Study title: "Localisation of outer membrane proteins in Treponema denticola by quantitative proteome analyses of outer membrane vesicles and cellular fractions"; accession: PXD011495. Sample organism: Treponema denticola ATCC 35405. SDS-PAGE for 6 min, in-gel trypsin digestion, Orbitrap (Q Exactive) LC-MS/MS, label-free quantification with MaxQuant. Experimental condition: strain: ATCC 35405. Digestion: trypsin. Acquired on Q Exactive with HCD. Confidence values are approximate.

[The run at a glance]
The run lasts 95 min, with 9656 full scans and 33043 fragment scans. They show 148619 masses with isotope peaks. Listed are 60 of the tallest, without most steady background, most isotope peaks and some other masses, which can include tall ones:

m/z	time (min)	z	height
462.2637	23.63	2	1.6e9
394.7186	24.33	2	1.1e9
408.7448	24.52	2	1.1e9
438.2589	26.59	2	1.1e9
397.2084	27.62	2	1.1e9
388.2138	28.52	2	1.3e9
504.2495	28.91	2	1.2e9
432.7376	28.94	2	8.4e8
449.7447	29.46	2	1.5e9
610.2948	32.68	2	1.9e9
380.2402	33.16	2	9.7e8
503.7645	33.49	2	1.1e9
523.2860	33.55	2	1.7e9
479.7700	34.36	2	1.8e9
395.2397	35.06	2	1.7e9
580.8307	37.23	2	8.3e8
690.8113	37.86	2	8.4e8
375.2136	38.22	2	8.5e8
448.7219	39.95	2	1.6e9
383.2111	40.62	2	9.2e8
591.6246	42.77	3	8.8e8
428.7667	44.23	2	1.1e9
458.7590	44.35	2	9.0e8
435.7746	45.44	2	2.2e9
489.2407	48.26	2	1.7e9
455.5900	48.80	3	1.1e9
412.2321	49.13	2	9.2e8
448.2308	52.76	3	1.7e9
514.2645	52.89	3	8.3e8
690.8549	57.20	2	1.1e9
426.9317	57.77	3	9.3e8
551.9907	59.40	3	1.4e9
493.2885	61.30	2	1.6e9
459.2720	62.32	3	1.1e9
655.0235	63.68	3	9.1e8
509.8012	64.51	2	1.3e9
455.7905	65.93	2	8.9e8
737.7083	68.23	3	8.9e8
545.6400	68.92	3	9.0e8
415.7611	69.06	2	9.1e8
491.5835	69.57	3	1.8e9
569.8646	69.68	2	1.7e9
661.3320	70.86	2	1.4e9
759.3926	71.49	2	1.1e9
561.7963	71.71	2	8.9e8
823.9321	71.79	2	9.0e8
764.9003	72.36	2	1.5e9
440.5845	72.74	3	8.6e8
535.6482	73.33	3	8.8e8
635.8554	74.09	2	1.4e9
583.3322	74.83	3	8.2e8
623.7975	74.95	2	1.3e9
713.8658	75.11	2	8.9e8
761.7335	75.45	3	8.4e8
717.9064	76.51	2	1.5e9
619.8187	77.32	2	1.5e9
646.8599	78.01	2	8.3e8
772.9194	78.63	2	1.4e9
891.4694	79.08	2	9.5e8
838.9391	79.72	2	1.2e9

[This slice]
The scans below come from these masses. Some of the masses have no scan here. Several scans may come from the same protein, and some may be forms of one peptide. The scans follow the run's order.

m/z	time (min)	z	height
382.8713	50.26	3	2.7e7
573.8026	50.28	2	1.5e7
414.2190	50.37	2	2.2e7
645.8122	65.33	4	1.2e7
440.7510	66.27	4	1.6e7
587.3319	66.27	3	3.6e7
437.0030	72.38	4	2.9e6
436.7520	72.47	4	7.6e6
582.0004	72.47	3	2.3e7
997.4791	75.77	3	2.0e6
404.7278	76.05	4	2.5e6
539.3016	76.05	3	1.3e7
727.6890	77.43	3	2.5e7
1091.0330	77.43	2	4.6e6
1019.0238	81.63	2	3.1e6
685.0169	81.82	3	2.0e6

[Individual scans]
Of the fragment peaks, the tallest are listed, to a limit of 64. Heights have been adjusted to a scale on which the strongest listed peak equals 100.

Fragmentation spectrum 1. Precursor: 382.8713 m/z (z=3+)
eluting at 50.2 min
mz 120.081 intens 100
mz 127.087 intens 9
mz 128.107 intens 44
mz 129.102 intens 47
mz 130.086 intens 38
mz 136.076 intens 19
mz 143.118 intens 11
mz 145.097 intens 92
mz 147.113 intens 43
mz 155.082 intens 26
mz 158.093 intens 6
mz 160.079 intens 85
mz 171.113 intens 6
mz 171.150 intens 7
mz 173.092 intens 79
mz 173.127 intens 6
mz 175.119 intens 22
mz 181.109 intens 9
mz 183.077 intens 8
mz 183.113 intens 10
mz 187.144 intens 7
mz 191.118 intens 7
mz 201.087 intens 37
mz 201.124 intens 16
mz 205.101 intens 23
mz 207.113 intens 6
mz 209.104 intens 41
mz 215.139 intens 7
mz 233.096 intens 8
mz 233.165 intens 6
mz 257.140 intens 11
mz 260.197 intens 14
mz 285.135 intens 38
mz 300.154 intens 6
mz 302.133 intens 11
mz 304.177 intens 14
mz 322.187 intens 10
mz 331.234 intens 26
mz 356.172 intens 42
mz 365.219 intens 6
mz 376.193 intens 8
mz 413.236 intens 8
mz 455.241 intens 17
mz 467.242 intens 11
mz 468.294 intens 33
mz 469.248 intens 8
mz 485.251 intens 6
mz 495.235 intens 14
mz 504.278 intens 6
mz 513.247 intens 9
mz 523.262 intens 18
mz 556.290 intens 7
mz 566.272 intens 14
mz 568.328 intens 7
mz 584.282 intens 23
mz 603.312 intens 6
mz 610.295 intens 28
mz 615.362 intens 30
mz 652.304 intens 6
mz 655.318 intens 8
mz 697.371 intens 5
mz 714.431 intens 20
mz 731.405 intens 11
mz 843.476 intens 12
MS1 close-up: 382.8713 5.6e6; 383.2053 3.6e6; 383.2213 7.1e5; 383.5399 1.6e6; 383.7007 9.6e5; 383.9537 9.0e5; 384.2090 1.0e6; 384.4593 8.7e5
Labelled peaks: 120.081 [imm F]; 129.102 [y1-H2O]; 130.086 [y1-NH3]; 147.113 [y1]; 205.101 [a2]; 233.096 [b2]; 260.197 [y2]; 300.154 [AEV internal]; 302.133 [TAE internal]; 322.187 [HAL internal]; 331.234 [y3]; 356.172 [FHA internal]; 413.236 [y7-H2O^2]; 455.241 [VFHA internal]; 468.294 [y4]; 513.247 [EVFH internal]; 615.362 [y5]; 714.431 [y6]; 843.476 [y7]
Likeliest peptide: MTAEVFHALK (99%)

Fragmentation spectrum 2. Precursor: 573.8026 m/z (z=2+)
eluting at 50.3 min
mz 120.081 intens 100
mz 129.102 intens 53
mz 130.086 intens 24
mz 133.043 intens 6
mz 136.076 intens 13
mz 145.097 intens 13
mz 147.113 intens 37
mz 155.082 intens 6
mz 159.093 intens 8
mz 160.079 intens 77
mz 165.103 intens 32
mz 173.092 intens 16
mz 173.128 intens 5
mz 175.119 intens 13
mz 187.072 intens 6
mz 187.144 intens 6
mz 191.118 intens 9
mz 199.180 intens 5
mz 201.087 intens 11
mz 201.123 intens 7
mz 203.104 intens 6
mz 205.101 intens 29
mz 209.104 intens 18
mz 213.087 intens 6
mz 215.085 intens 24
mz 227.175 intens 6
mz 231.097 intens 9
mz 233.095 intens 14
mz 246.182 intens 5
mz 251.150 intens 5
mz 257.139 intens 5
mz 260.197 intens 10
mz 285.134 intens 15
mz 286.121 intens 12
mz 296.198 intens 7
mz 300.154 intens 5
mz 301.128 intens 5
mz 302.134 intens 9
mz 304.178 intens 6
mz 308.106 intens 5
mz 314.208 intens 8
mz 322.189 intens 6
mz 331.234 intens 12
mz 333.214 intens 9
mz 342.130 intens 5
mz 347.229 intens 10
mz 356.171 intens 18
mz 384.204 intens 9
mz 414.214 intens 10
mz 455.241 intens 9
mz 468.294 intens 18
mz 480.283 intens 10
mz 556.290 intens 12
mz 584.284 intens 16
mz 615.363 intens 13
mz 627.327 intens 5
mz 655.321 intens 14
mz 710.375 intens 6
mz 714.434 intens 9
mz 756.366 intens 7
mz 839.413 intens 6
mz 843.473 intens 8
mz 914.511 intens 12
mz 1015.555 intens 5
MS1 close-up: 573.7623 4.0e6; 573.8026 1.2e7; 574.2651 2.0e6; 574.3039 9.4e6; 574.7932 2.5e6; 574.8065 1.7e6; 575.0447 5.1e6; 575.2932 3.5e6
Same neutral mass as scan 1, at another charge and at about the same time. The peaks in common include that scan's b2, y1, y2, y3, y4, y5, y6 and y7.
Labelled peaks: 120.081 [imm F]; 129.102 [y1-H2O]; 130.086 [y1-NH3]; 147.113 [y1]; 205.101 [a2]; 215.085 [b2-H2O]; 233.095 [b2]; 260.197 [y2]; 286.121 [b3-H2O]; 300.154 [AEV internal]; 302.134 [TAE internal]; 314.208 [y3-NH3]; 322.189 [HAL internal]; 331.234 [y3]; 356.171 [FHA internal]; 384.204 [VFH internal]; 455.241 [VFHA internal]; 468.294 [y4]; 615.363 [y5]; 714.434 [y6]; 843.473 [y7]; 914.511 [y8]; 1015.555 [y9]
Likeliest peptide: MTAEVFHALK (99%)

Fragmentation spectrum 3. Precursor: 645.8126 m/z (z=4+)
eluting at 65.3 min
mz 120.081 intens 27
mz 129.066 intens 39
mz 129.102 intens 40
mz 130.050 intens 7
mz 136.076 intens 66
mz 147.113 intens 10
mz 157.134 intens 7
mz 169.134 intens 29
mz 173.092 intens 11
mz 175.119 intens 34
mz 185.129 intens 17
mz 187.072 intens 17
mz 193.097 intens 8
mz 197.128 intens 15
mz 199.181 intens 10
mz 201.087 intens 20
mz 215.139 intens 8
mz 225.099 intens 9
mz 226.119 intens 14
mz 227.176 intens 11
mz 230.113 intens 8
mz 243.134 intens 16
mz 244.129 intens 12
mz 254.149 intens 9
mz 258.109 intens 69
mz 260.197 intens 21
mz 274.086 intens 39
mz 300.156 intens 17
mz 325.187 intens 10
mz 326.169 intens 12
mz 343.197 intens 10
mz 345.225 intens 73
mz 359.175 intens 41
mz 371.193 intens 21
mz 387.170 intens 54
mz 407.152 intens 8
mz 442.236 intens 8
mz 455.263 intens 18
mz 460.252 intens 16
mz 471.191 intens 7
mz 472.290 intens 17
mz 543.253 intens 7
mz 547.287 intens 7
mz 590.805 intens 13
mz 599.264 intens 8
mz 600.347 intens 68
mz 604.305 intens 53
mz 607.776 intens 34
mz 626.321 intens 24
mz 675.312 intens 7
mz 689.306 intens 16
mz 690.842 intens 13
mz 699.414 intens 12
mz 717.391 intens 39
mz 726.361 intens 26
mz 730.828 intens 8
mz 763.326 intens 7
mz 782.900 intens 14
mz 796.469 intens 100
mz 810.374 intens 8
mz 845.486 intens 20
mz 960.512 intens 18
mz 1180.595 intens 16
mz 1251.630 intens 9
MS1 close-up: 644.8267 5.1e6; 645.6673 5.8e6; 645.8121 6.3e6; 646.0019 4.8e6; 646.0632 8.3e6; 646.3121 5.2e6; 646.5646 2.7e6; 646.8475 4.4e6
Labelled peaks: 120.081 [imm F]; 136.076 [imm Y]; 175.119 [y1]; 225.099 [b2]; 226.119 [GAP internal]; 254.149 [PVG internal]; 325.187 [PVGA internal]; 455.263 [y4-NH3]; 472.290 [y4]; 543.253 [b9^2]; 599.264 [b10-NH3^2]; 600.347 [y6]; 607.776 [b10^2]; 689.306 [b11^2]; 699.414 [y7]; 796.469 [y8]; 810.374 [b7]
Likeliest peptide: HSDNKIDFQEYM(+15.99)IM(+15.99)PVGAPSIR (90%)

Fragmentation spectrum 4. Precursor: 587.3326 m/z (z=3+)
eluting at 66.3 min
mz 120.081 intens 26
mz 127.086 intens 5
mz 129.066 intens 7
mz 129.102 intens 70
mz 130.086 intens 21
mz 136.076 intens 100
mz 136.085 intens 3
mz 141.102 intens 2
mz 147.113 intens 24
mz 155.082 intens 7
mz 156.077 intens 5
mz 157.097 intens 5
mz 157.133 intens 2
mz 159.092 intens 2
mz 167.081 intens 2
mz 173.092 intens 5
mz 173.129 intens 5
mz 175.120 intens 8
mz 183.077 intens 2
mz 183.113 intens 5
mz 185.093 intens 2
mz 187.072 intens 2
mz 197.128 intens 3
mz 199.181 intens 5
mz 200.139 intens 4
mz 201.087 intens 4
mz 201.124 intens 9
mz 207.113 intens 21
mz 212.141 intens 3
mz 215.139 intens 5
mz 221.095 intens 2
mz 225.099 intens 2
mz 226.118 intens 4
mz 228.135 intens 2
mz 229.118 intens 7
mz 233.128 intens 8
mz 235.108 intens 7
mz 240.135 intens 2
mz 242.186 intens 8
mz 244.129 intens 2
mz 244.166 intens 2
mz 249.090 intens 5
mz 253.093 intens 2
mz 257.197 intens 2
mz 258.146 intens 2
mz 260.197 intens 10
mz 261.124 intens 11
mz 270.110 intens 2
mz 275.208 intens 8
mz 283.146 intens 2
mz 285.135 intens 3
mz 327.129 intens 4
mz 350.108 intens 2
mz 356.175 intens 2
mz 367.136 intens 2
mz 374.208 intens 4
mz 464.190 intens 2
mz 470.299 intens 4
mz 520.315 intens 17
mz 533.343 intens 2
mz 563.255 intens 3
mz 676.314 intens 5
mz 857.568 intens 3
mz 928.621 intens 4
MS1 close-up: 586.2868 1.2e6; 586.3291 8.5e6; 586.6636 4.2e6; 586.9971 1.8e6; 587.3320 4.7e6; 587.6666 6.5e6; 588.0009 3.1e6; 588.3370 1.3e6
Labelled peaks: 120.081 [imm F]; 129.102 [y1-H2O]; 130.086 [y1-NH3]; 147.113 [y1]; 185.093 [b2-CH4SO]; 221.095 [a2]; 249.090 [b2]; 257.197 [y2-H2O]; 275.208 [y2]; 533.343 [y9^2]; 928.621 [y8]
Likeliest peptide: M(+15.99)TAEVFHALKDILKK (90%)

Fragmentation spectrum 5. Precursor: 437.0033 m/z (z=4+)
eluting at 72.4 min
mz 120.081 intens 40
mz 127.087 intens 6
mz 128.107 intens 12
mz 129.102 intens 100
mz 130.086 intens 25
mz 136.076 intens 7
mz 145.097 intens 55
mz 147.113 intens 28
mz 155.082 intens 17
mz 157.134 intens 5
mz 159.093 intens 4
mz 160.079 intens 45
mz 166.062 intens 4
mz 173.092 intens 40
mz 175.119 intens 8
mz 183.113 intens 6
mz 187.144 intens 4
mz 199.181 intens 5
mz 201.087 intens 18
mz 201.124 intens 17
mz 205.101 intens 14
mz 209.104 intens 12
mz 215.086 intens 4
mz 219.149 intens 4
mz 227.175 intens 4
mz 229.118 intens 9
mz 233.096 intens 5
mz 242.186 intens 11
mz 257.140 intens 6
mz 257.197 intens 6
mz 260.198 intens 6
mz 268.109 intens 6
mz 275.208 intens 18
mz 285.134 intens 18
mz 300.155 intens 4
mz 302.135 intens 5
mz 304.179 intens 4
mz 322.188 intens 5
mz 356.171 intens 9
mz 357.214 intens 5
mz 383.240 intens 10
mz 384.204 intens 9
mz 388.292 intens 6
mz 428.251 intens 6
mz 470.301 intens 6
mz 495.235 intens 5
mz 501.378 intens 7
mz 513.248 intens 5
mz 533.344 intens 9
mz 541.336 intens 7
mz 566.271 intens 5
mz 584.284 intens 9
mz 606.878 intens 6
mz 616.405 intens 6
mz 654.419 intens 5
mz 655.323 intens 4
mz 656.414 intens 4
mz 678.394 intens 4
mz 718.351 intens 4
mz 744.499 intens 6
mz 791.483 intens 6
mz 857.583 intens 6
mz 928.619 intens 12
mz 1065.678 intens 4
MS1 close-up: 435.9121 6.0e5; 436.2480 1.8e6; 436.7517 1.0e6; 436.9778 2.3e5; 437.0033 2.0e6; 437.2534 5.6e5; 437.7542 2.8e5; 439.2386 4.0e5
Labelled peaks: 120.081 [imm F]; 129.102 [y1-H2O]; 130.086 [y1-NH3]; 147.113 [y1]; 205.101 [a2]; 215.086 [b2-H2O]; 233.096 [b2]; 257.197 [y2-H2O]; 275.208 [y2]; 300.155 [AEV internal]; 302.135 [TAE internal]; 322.188 [HAL internal]; 356.171 [FHA internal]; 357.214 [LKD internal]; 384.204 [VFH internal]; 388.292 [y3]; 428.251 [ALKD internal]; 470.301 [LKDI internal]; 501.378 [y4]; 513.248 [EVFH internal]; 533.344 [y9^2]; 606.878 [y10^2]; 616.405 [y5]; 656.414 [y11^2]; 744.499 [y6]; 857.583 [y7]; 928.619 [y8]; 1065.678 [y9]
Likeliest peptide: MTAEVFHALKDILKK as its M+1 isotope (99%)

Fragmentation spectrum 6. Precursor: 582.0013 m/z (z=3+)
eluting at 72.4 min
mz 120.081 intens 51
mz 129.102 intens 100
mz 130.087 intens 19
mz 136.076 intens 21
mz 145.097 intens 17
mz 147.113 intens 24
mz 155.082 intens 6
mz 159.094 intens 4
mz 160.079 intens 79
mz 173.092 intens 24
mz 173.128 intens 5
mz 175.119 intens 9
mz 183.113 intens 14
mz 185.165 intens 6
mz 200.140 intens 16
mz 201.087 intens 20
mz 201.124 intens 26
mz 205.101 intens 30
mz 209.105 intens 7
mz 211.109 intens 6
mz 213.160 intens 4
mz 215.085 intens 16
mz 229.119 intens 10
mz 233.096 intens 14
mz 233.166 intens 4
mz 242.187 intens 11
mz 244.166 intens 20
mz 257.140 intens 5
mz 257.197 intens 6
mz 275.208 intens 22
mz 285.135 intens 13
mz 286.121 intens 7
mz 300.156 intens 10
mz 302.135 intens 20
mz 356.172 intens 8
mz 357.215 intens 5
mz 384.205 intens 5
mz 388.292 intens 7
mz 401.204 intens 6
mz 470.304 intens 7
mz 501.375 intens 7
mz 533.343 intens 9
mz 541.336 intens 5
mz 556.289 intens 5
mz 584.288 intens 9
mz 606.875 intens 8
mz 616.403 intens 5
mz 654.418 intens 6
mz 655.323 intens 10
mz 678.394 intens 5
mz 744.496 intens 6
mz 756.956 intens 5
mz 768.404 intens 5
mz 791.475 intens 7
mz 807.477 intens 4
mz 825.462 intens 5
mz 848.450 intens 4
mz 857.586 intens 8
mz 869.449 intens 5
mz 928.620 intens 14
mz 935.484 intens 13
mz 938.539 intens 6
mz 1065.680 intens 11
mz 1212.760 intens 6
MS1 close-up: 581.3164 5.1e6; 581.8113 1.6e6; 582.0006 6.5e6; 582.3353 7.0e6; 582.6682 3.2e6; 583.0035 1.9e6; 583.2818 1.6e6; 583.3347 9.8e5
Compared with scan 4, this peptide measures about 15.99 Da lighter. Recurring here: that scan's y1, y2, y8 and y9^2. Moved by the same mass: that scan's b2 to 233.096.
Labelled peaks: 120.081 [imm F]; 129.102 [y1-H2O]; 130.087 [y1-NH3]; 147.113 [y1]; 205.101 [a2]; 215.085 [b2-H2O]; 233.096 [b2]; 257.197 [y2-H2O]; 275.208 [y2]; 286.121 [b3-H2O]; 300.156 [AEV internal]; 302.135 [TAE internal]; 356.172 [FHA internal]; 357.215 [LKD internal]; 384.205 [VFH internal]; 388.292 [y3]; 401.204 [TAEV internal]; 501.375 [y4]; 533.343 [y9^2]; 556.289 [b10-NH3^2]; 606.875 [y10^2]; 616.403 [y5]; 744.496 [y6]; 857.586 [y7]; 928.620 [y8]; 1065.680 [y9]
Likeliest peptide: MTAEVFHALKDILKK (99%)

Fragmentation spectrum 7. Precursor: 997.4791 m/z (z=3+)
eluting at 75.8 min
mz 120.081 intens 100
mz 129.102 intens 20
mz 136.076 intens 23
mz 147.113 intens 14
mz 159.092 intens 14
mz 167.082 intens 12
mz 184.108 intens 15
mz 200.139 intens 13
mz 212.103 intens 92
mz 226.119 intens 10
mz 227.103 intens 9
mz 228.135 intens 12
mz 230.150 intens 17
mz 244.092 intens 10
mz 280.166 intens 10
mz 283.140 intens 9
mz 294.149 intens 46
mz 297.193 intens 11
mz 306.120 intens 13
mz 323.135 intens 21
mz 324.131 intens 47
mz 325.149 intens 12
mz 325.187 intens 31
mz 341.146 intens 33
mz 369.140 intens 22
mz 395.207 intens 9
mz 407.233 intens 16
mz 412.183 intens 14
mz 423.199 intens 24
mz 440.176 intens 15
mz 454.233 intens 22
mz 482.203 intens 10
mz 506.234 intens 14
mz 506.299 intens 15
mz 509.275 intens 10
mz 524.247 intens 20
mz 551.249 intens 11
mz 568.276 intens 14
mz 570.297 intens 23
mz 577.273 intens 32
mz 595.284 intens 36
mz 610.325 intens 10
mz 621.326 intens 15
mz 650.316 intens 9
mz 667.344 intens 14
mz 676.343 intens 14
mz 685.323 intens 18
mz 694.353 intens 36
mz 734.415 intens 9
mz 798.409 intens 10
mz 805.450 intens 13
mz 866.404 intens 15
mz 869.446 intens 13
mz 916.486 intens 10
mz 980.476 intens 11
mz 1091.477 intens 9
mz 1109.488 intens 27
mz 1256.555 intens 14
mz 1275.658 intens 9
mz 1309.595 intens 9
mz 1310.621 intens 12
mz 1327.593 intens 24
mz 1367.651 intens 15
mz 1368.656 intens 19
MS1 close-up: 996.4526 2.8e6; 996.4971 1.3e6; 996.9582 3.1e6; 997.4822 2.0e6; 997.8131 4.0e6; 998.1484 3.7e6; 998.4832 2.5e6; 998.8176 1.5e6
Labelled peaks: 120.081 [imm F]; 129.102 [y1-H2O]; 136.076 [imm Y]; 147.113 [y1]; 200.139 [NI-CO internal]; 212.103 [b4^2]; 228.135 [NI internal]; 230.150 [y2-CH4SO]; 244.092 [EN internal]; 283.140 [APN internal]; 294.149 [y2]; 306.120 [b3-H2O]; 324.131 [b3]; 325.187 [PNI internal]; 395.207 [a4]; 407.233 [y3]; 423.199 [b4]; 454.233 [PNIE internal]; 506.234 [b5-H2O]; 506.299 [y4-CH4SO]; 524.247 [b5]; 568.276 [PNIEN internal]; 570.297 [y4]; 577.273 [b6-H2O]; 595.284 [b6]; 621.326 [y5-CH4SO]; 667.344 [PNIENV internal]; 676.343 [b7-H2O]; 685.323 [y5]; 694.353 [b7]; 798.409 [y6]; 805.450 [y7-CH4SO]; 866.404 [b9]; 869.446 [y7]; 980.476 [y8-NH3]; 1091.477 [b12-H2O]; 1109.488 [b12]; 1256.555 [b13]; 1275.658 [y11-CH4SO]; 1327.593 [b14]
Likeliest peptide: EGHVTAVGDEGGFAPNIENVQALDYIM(+15.99)K (99%)

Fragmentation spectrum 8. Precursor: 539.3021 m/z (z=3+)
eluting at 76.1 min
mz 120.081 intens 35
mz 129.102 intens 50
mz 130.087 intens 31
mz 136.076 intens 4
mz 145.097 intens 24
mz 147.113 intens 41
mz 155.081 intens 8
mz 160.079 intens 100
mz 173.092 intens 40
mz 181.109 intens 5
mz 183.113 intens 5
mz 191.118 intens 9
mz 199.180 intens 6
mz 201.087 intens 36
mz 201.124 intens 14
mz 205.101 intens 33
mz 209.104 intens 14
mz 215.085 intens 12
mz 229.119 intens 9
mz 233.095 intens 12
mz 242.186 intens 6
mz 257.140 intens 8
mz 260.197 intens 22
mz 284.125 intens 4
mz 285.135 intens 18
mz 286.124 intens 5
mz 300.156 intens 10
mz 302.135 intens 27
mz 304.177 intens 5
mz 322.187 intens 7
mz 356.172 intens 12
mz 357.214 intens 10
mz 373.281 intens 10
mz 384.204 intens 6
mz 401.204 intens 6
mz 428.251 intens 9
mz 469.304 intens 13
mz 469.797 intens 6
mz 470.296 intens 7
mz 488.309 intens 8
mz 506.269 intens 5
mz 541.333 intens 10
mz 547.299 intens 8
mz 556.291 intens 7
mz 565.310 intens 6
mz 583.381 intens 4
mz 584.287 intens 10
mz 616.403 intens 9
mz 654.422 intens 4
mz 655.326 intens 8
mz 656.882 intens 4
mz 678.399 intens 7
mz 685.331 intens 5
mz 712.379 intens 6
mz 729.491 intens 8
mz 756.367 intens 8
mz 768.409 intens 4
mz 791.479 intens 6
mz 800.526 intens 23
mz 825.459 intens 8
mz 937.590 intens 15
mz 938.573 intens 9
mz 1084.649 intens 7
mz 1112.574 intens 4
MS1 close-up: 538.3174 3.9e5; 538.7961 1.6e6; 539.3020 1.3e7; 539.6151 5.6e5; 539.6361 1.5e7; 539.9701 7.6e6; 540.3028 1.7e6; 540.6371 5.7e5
Against scan 6, the neutral mass is about 128.10 Da lighter. The peaks in common include scan 6's b2 and y1. Shifted by that mass: scan 6's y3 to 260.197 (y2 here), y4 to 373.281 (y3 here), y5 to 488.309 (y4 here), y6 to 616.403 (y5 here), y7 to 729.491 (y6 here).
Labelled peaks: 120.081 [imm F]; 129.102 [y1-H2O]; 130.087 [y1-NH3]; 147.113 [y1]; 205.101 [a2]; 215.085 [b2-H2O]; 233.095 [b2]; 242.186 [y2-H2O]; 260.197 [y2]; 284.125 [TAE-H2O internal]; 286.124 [b3-H2O]; 300.156 [AEV internal]; 302.135 [TAE internal]; 322.187 [HAL internal]; 356.172 [FHA internal]; 357.214 [LKD internal]; 373.281 [y3]; 384.204 [VFH internal]; 401.204 [TAEV internal]; 428.251 [ALKD internal]; 470.296 [y4-H2O]; 488.309 [y4]; 556.291 [b10-NH3^2]; 616.403 [y5]; 656.882 [y11^2]; 729.491 [y6]; 800.526 [y7]; 937.590 [y8]; 1084.649 [y9]
Likeliest peptide: MTAEVFHALKDILK (99%)

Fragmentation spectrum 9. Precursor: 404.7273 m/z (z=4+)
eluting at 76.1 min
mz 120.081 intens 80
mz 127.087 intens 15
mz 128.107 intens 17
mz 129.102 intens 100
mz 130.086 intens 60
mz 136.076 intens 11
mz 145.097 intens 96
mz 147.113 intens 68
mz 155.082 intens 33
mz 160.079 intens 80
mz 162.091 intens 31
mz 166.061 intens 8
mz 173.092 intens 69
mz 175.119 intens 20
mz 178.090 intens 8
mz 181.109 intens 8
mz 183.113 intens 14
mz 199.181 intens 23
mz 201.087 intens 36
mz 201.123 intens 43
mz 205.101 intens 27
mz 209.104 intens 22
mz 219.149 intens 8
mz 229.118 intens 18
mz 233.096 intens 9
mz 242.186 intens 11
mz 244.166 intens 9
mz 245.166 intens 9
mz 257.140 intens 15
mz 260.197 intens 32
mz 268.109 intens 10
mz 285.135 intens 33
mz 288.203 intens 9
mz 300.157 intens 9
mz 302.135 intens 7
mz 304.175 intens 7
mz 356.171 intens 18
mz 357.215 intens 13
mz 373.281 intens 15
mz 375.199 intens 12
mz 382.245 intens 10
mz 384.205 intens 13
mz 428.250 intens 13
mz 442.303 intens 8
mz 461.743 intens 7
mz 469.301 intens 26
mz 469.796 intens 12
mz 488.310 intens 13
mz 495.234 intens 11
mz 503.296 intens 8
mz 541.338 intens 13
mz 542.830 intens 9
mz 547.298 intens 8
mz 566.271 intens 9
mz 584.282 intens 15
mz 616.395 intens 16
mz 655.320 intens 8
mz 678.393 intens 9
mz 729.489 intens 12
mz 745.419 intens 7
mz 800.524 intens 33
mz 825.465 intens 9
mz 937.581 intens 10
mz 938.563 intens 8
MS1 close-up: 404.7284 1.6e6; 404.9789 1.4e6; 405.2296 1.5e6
Same neutral mass as scan 8, in a different charge state and at about the same time. Shared peaks include that scan's b2, y1, y2, y3, y4, y6, y7 and y8.
Labelled peaks: 120.081 [imm F]; 129.102 [y1-H2O]; 130.086 [y1-NH3]; 147.113 [y1]; 205.101 [a2]; 233.096 [b2]; 242.186 [y2-H2O]; 260.197 [y2]; 300.157 [AEV internal]; 302.135 [TAE internal]; 356.171 [FHA internal]; 357.215 [LKD internal]; 373.281 [y3]; 384.205 [VFH internal]; 428.250 [ALKD internal]; 469.301 [y8^2]; 488.310 [y4]; 542.830 [y9^2]; 729.489 [y6]; 800.524 [y7]; 937.581 [y8]
Likeliest peptide: MTAEVFHALKDILK (99%)

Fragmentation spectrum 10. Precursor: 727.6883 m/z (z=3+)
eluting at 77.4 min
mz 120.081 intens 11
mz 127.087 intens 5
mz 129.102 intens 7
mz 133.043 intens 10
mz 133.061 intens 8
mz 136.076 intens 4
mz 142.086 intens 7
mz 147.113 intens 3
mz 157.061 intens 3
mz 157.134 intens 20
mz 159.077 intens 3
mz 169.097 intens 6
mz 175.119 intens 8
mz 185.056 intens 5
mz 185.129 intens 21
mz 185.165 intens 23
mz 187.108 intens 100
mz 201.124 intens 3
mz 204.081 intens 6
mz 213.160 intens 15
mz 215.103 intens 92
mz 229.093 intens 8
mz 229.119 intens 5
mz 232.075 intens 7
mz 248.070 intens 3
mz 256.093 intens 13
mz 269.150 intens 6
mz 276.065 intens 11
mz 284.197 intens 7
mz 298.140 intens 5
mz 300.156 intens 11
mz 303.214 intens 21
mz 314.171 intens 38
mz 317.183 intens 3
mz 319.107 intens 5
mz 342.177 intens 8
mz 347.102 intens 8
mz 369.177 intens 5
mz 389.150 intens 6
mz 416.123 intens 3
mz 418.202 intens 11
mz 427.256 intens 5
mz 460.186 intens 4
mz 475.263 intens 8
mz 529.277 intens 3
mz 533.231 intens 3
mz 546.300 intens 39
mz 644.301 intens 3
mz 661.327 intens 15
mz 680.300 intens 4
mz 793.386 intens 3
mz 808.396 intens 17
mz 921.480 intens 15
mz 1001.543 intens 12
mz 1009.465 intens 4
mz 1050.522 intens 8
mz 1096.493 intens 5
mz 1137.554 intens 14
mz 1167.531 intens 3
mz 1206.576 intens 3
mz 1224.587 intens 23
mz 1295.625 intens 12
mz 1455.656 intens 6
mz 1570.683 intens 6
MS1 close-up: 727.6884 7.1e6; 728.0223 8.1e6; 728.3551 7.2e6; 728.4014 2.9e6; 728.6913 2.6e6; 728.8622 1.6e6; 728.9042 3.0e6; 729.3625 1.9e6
Labelled peaks: 120.081 [imm F]; 129.102 [y1-H2O]; 133.043 [imm C(cam)]; 147.113 [y1]; 157.134 [IA-CO internal]; 159.077 [AS internal]; 185.129 [IA internal]; 185.165 [VI-CO internal]; 187.108 [a2]; 201.124 [LD-CO internal]; 204.081 [C(+57.02)A-CO internal]; 213.160 [VI internal]; 215.103 [b2]; 229.119 [LD internal]; 232.075 [C(+57.02)A internal]; 248.070 [DC(+57.02)-CO internal]; 276.065 [DC(+57.02) internal]; 284.197 [VIA internal]; 300.156 [ALD internal]; 303.214 [y2]; 314.171 [b3]; 319.107 [C(+57.02)AS internal]; 347.102 [DC(+57.02)A internal]; 389.150 [LDC(+57.02) internal]; 427.256 [b4]; 460.186 [ALDC(+57.02) internal]; 475.263 [y4]; 529.277 [y5-NH3]; 546.300 [y5]; 644.301 [y6-NH3]; 661.327 [y6]; 808.396 [y7]; 921.480 [y8]; 1009.465 [b19-NH3^2]; 1050.522 [y9]; 1137.554 [y10]; 1206.576 [y11-H2O]; 1224.587 [y11]; 1295.625 [y12]; 1455.656 [y13]; 1570.683 [y14]
Likeliest peptide: DVVIALDC(+57.02)ASSELFDAGDRK (99%)

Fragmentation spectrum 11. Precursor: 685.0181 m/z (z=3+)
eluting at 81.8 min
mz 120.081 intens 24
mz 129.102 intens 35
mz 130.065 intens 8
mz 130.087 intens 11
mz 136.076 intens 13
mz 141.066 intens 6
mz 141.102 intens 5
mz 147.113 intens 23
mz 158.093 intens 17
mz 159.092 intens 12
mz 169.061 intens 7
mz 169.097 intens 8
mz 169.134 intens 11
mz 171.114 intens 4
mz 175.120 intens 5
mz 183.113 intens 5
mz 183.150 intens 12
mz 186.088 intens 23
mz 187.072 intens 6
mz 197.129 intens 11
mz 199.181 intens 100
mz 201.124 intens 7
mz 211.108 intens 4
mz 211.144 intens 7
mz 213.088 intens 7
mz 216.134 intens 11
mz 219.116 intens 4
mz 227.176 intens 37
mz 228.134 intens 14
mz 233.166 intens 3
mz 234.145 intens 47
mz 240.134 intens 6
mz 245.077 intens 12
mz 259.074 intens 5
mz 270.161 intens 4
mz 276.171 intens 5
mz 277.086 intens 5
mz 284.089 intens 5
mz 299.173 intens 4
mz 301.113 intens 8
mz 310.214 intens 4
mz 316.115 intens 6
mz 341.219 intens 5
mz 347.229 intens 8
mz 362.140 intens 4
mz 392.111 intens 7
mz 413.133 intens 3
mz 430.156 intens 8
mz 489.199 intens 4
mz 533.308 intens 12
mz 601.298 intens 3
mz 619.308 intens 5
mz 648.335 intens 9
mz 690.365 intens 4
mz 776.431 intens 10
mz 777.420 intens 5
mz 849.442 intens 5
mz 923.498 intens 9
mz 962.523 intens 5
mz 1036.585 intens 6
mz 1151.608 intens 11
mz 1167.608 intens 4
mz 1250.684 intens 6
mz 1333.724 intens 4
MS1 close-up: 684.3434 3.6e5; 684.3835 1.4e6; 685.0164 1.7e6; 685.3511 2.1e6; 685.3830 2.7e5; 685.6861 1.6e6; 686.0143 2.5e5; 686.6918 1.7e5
Labelled peaks: 120.081 [imm F]; 129.102 [y1-H2O]; 130.087 [y1-NH3]; 147.113 [y1]; 158.093 [NA-CO internal]; 159.092 [imm W]; 183.113 [IS-H2O internal]; 186.088 [NA internal]; 187.072 [AD internal]; 199.181 [a2]; 201.124 [IS internal]; 216.134 [y2-H2O]; 227.176 [b2]; 228.134 [LN internal]; 234.145 [y2]; 245.077 [DE internal]; 259.074 [EM(+15.99)-H2O internal]; 276.171 [FK internal]; 277.086 [EM(+15.99) internal]; 299.173 [LNA internal]; 301.113 [NAD internal]; 316.115 [ADE internal]; 341.219 [b3]; 347.229 [y3]; 362.140 [M(+15.99)VD internal]; 392.111 [DEM(+15.99) internal]; 430.156 [NADE internal]; 533.308 [y4]; 648.335 [y5]; 776.431 [y6]; 923.498 [y7]; 1036.585 [y8]; 1151.608 [y9]; 1250.684 [y10]; 1333.724 [y11-CH4SO]
Likeliest peptide: ILNADEM(+15.99)VDLFKDWISK (99%)

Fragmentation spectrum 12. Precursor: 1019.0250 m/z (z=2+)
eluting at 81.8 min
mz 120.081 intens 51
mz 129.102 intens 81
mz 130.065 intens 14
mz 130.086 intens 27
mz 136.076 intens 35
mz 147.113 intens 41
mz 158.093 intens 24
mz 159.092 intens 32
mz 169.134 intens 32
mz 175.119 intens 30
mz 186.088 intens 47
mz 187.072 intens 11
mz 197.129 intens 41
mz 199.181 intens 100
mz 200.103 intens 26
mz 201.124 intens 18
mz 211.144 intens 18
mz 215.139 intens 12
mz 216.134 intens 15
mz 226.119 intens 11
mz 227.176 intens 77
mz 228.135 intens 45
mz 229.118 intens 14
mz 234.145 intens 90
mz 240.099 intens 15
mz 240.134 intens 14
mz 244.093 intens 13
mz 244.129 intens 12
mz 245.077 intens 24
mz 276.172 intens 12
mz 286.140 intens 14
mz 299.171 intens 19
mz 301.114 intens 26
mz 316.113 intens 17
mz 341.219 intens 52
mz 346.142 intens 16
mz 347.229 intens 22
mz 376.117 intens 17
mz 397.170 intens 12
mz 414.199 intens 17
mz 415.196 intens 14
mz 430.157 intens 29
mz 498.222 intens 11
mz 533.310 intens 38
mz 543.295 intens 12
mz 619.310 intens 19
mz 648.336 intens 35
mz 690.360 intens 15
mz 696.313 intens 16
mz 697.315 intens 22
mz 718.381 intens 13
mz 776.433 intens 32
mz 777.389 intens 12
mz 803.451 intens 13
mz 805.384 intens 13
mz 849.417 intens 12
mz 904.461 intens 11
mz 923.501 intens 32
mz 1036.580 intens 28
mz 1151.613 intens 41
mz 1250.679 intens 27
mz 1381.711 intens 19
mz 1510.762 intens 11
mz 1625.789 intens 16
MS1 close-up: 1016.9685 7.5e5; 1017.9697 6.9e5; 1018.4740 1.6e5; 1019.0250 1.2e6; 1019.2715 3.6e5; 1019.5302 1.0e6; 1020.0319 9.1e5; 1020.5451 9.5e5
Compared with scan 11, the neutral mass is about 16.00 Da lighter. Shared peaks include that scan's y3, y4, y5, y6, y7, y8, y9 and y10.
Labelled peaks: 120.081 [imm F]; 129.102 [y1-H2O]; 130.086 [y1-NH3]; 147.113 [y1]; 158.093 [NA-CO internal]; 159.092 [imm W]; 186.088 [NA internal]; 187.072 [AD internal]; 199.181 [a2]; 201.124 [IS internal]; 216.134 [y2-H2O]; 227.176 [b2]; 228.135 [LN internal]; 229.118 [DL internal]; 234.145 [y2]; 244.129 [KD internal]; 245.077 [DE internal]; 276.172 [FK internal]; 299.171 [LNA internal]; 301.114 [NAD internal]; 316.113 [ADE internal]; 341.219 [b3]; 346.142 [MVD internal]; 347.229 [y3]; 376.117 [DEM internal]; 414.199 [LNAD internal]; 415.196 [DWI internal]; 430.157 [NADE internal]; 533.310 [y4]; 543.295 [KDWI internal]; 648.336 [y5]; 776.433 [y6]; 923.501 [y7]; 1036.580 [y8]; 1151.613 [y9]; 1250.679 [y10]; 1381.711 [y11]; 1510.762 [y12]; 1625.789 [y13]
Likeliest peptide: ILNADEMVDLFKDWISK (99%)

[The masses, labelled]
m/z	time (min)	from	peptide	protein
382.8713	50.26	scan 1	MTAEVFHALK	eno
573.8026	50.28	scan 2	MTAEVFHALK	eno
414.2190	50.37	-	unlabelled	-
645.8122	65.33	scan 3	HSDNKIDFQEYM(+15.99)IM(+15.99)PVGAPSIR	eno
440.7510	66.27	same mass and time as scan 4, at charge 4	M(+15.99)TAEVFHALKDILKK	eno
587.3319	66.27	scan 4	M(+15.99)TAEVFHALKDILKK	eno
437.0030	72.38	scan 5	MTAEVFHALKDILKK as its M+1 isotope	eno
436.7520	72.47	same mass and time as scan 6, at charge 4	MTAEVFHALKDILKK	eno
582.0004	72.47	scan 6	MTAEVFHALKDILKK	eno
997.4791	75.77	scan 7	EGHVTAVGDEGGFAPNIENVQALDYIM(+15.99)K	eno
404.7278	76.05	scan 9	MTAEVFHALKDILK	eno
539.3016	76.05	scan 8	MTAEVFHALKDILK	eno
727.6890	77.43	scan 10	DVVIALDC(+57.02)ASSELFDAGDRK	eno
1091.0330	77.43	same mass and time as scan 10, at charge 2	DVVIALDC(+57.02)ASSELFDAGDRK	eno
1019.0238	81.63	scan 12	ILNADEMVDLFKDWISK	eno
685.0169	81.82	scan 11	ILNADEM(+15.99)VDLFKDWISK	eno

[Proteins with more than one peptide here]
- Scans 1, 2, 3, 4, 5, 6, 7, 8, 9, 10, 11 and 12: 7 peptides of Enolase (eno, Q73P50). These scans cover residues 155-176, 181-223, 235-254 and 266-282 of its 433 residues.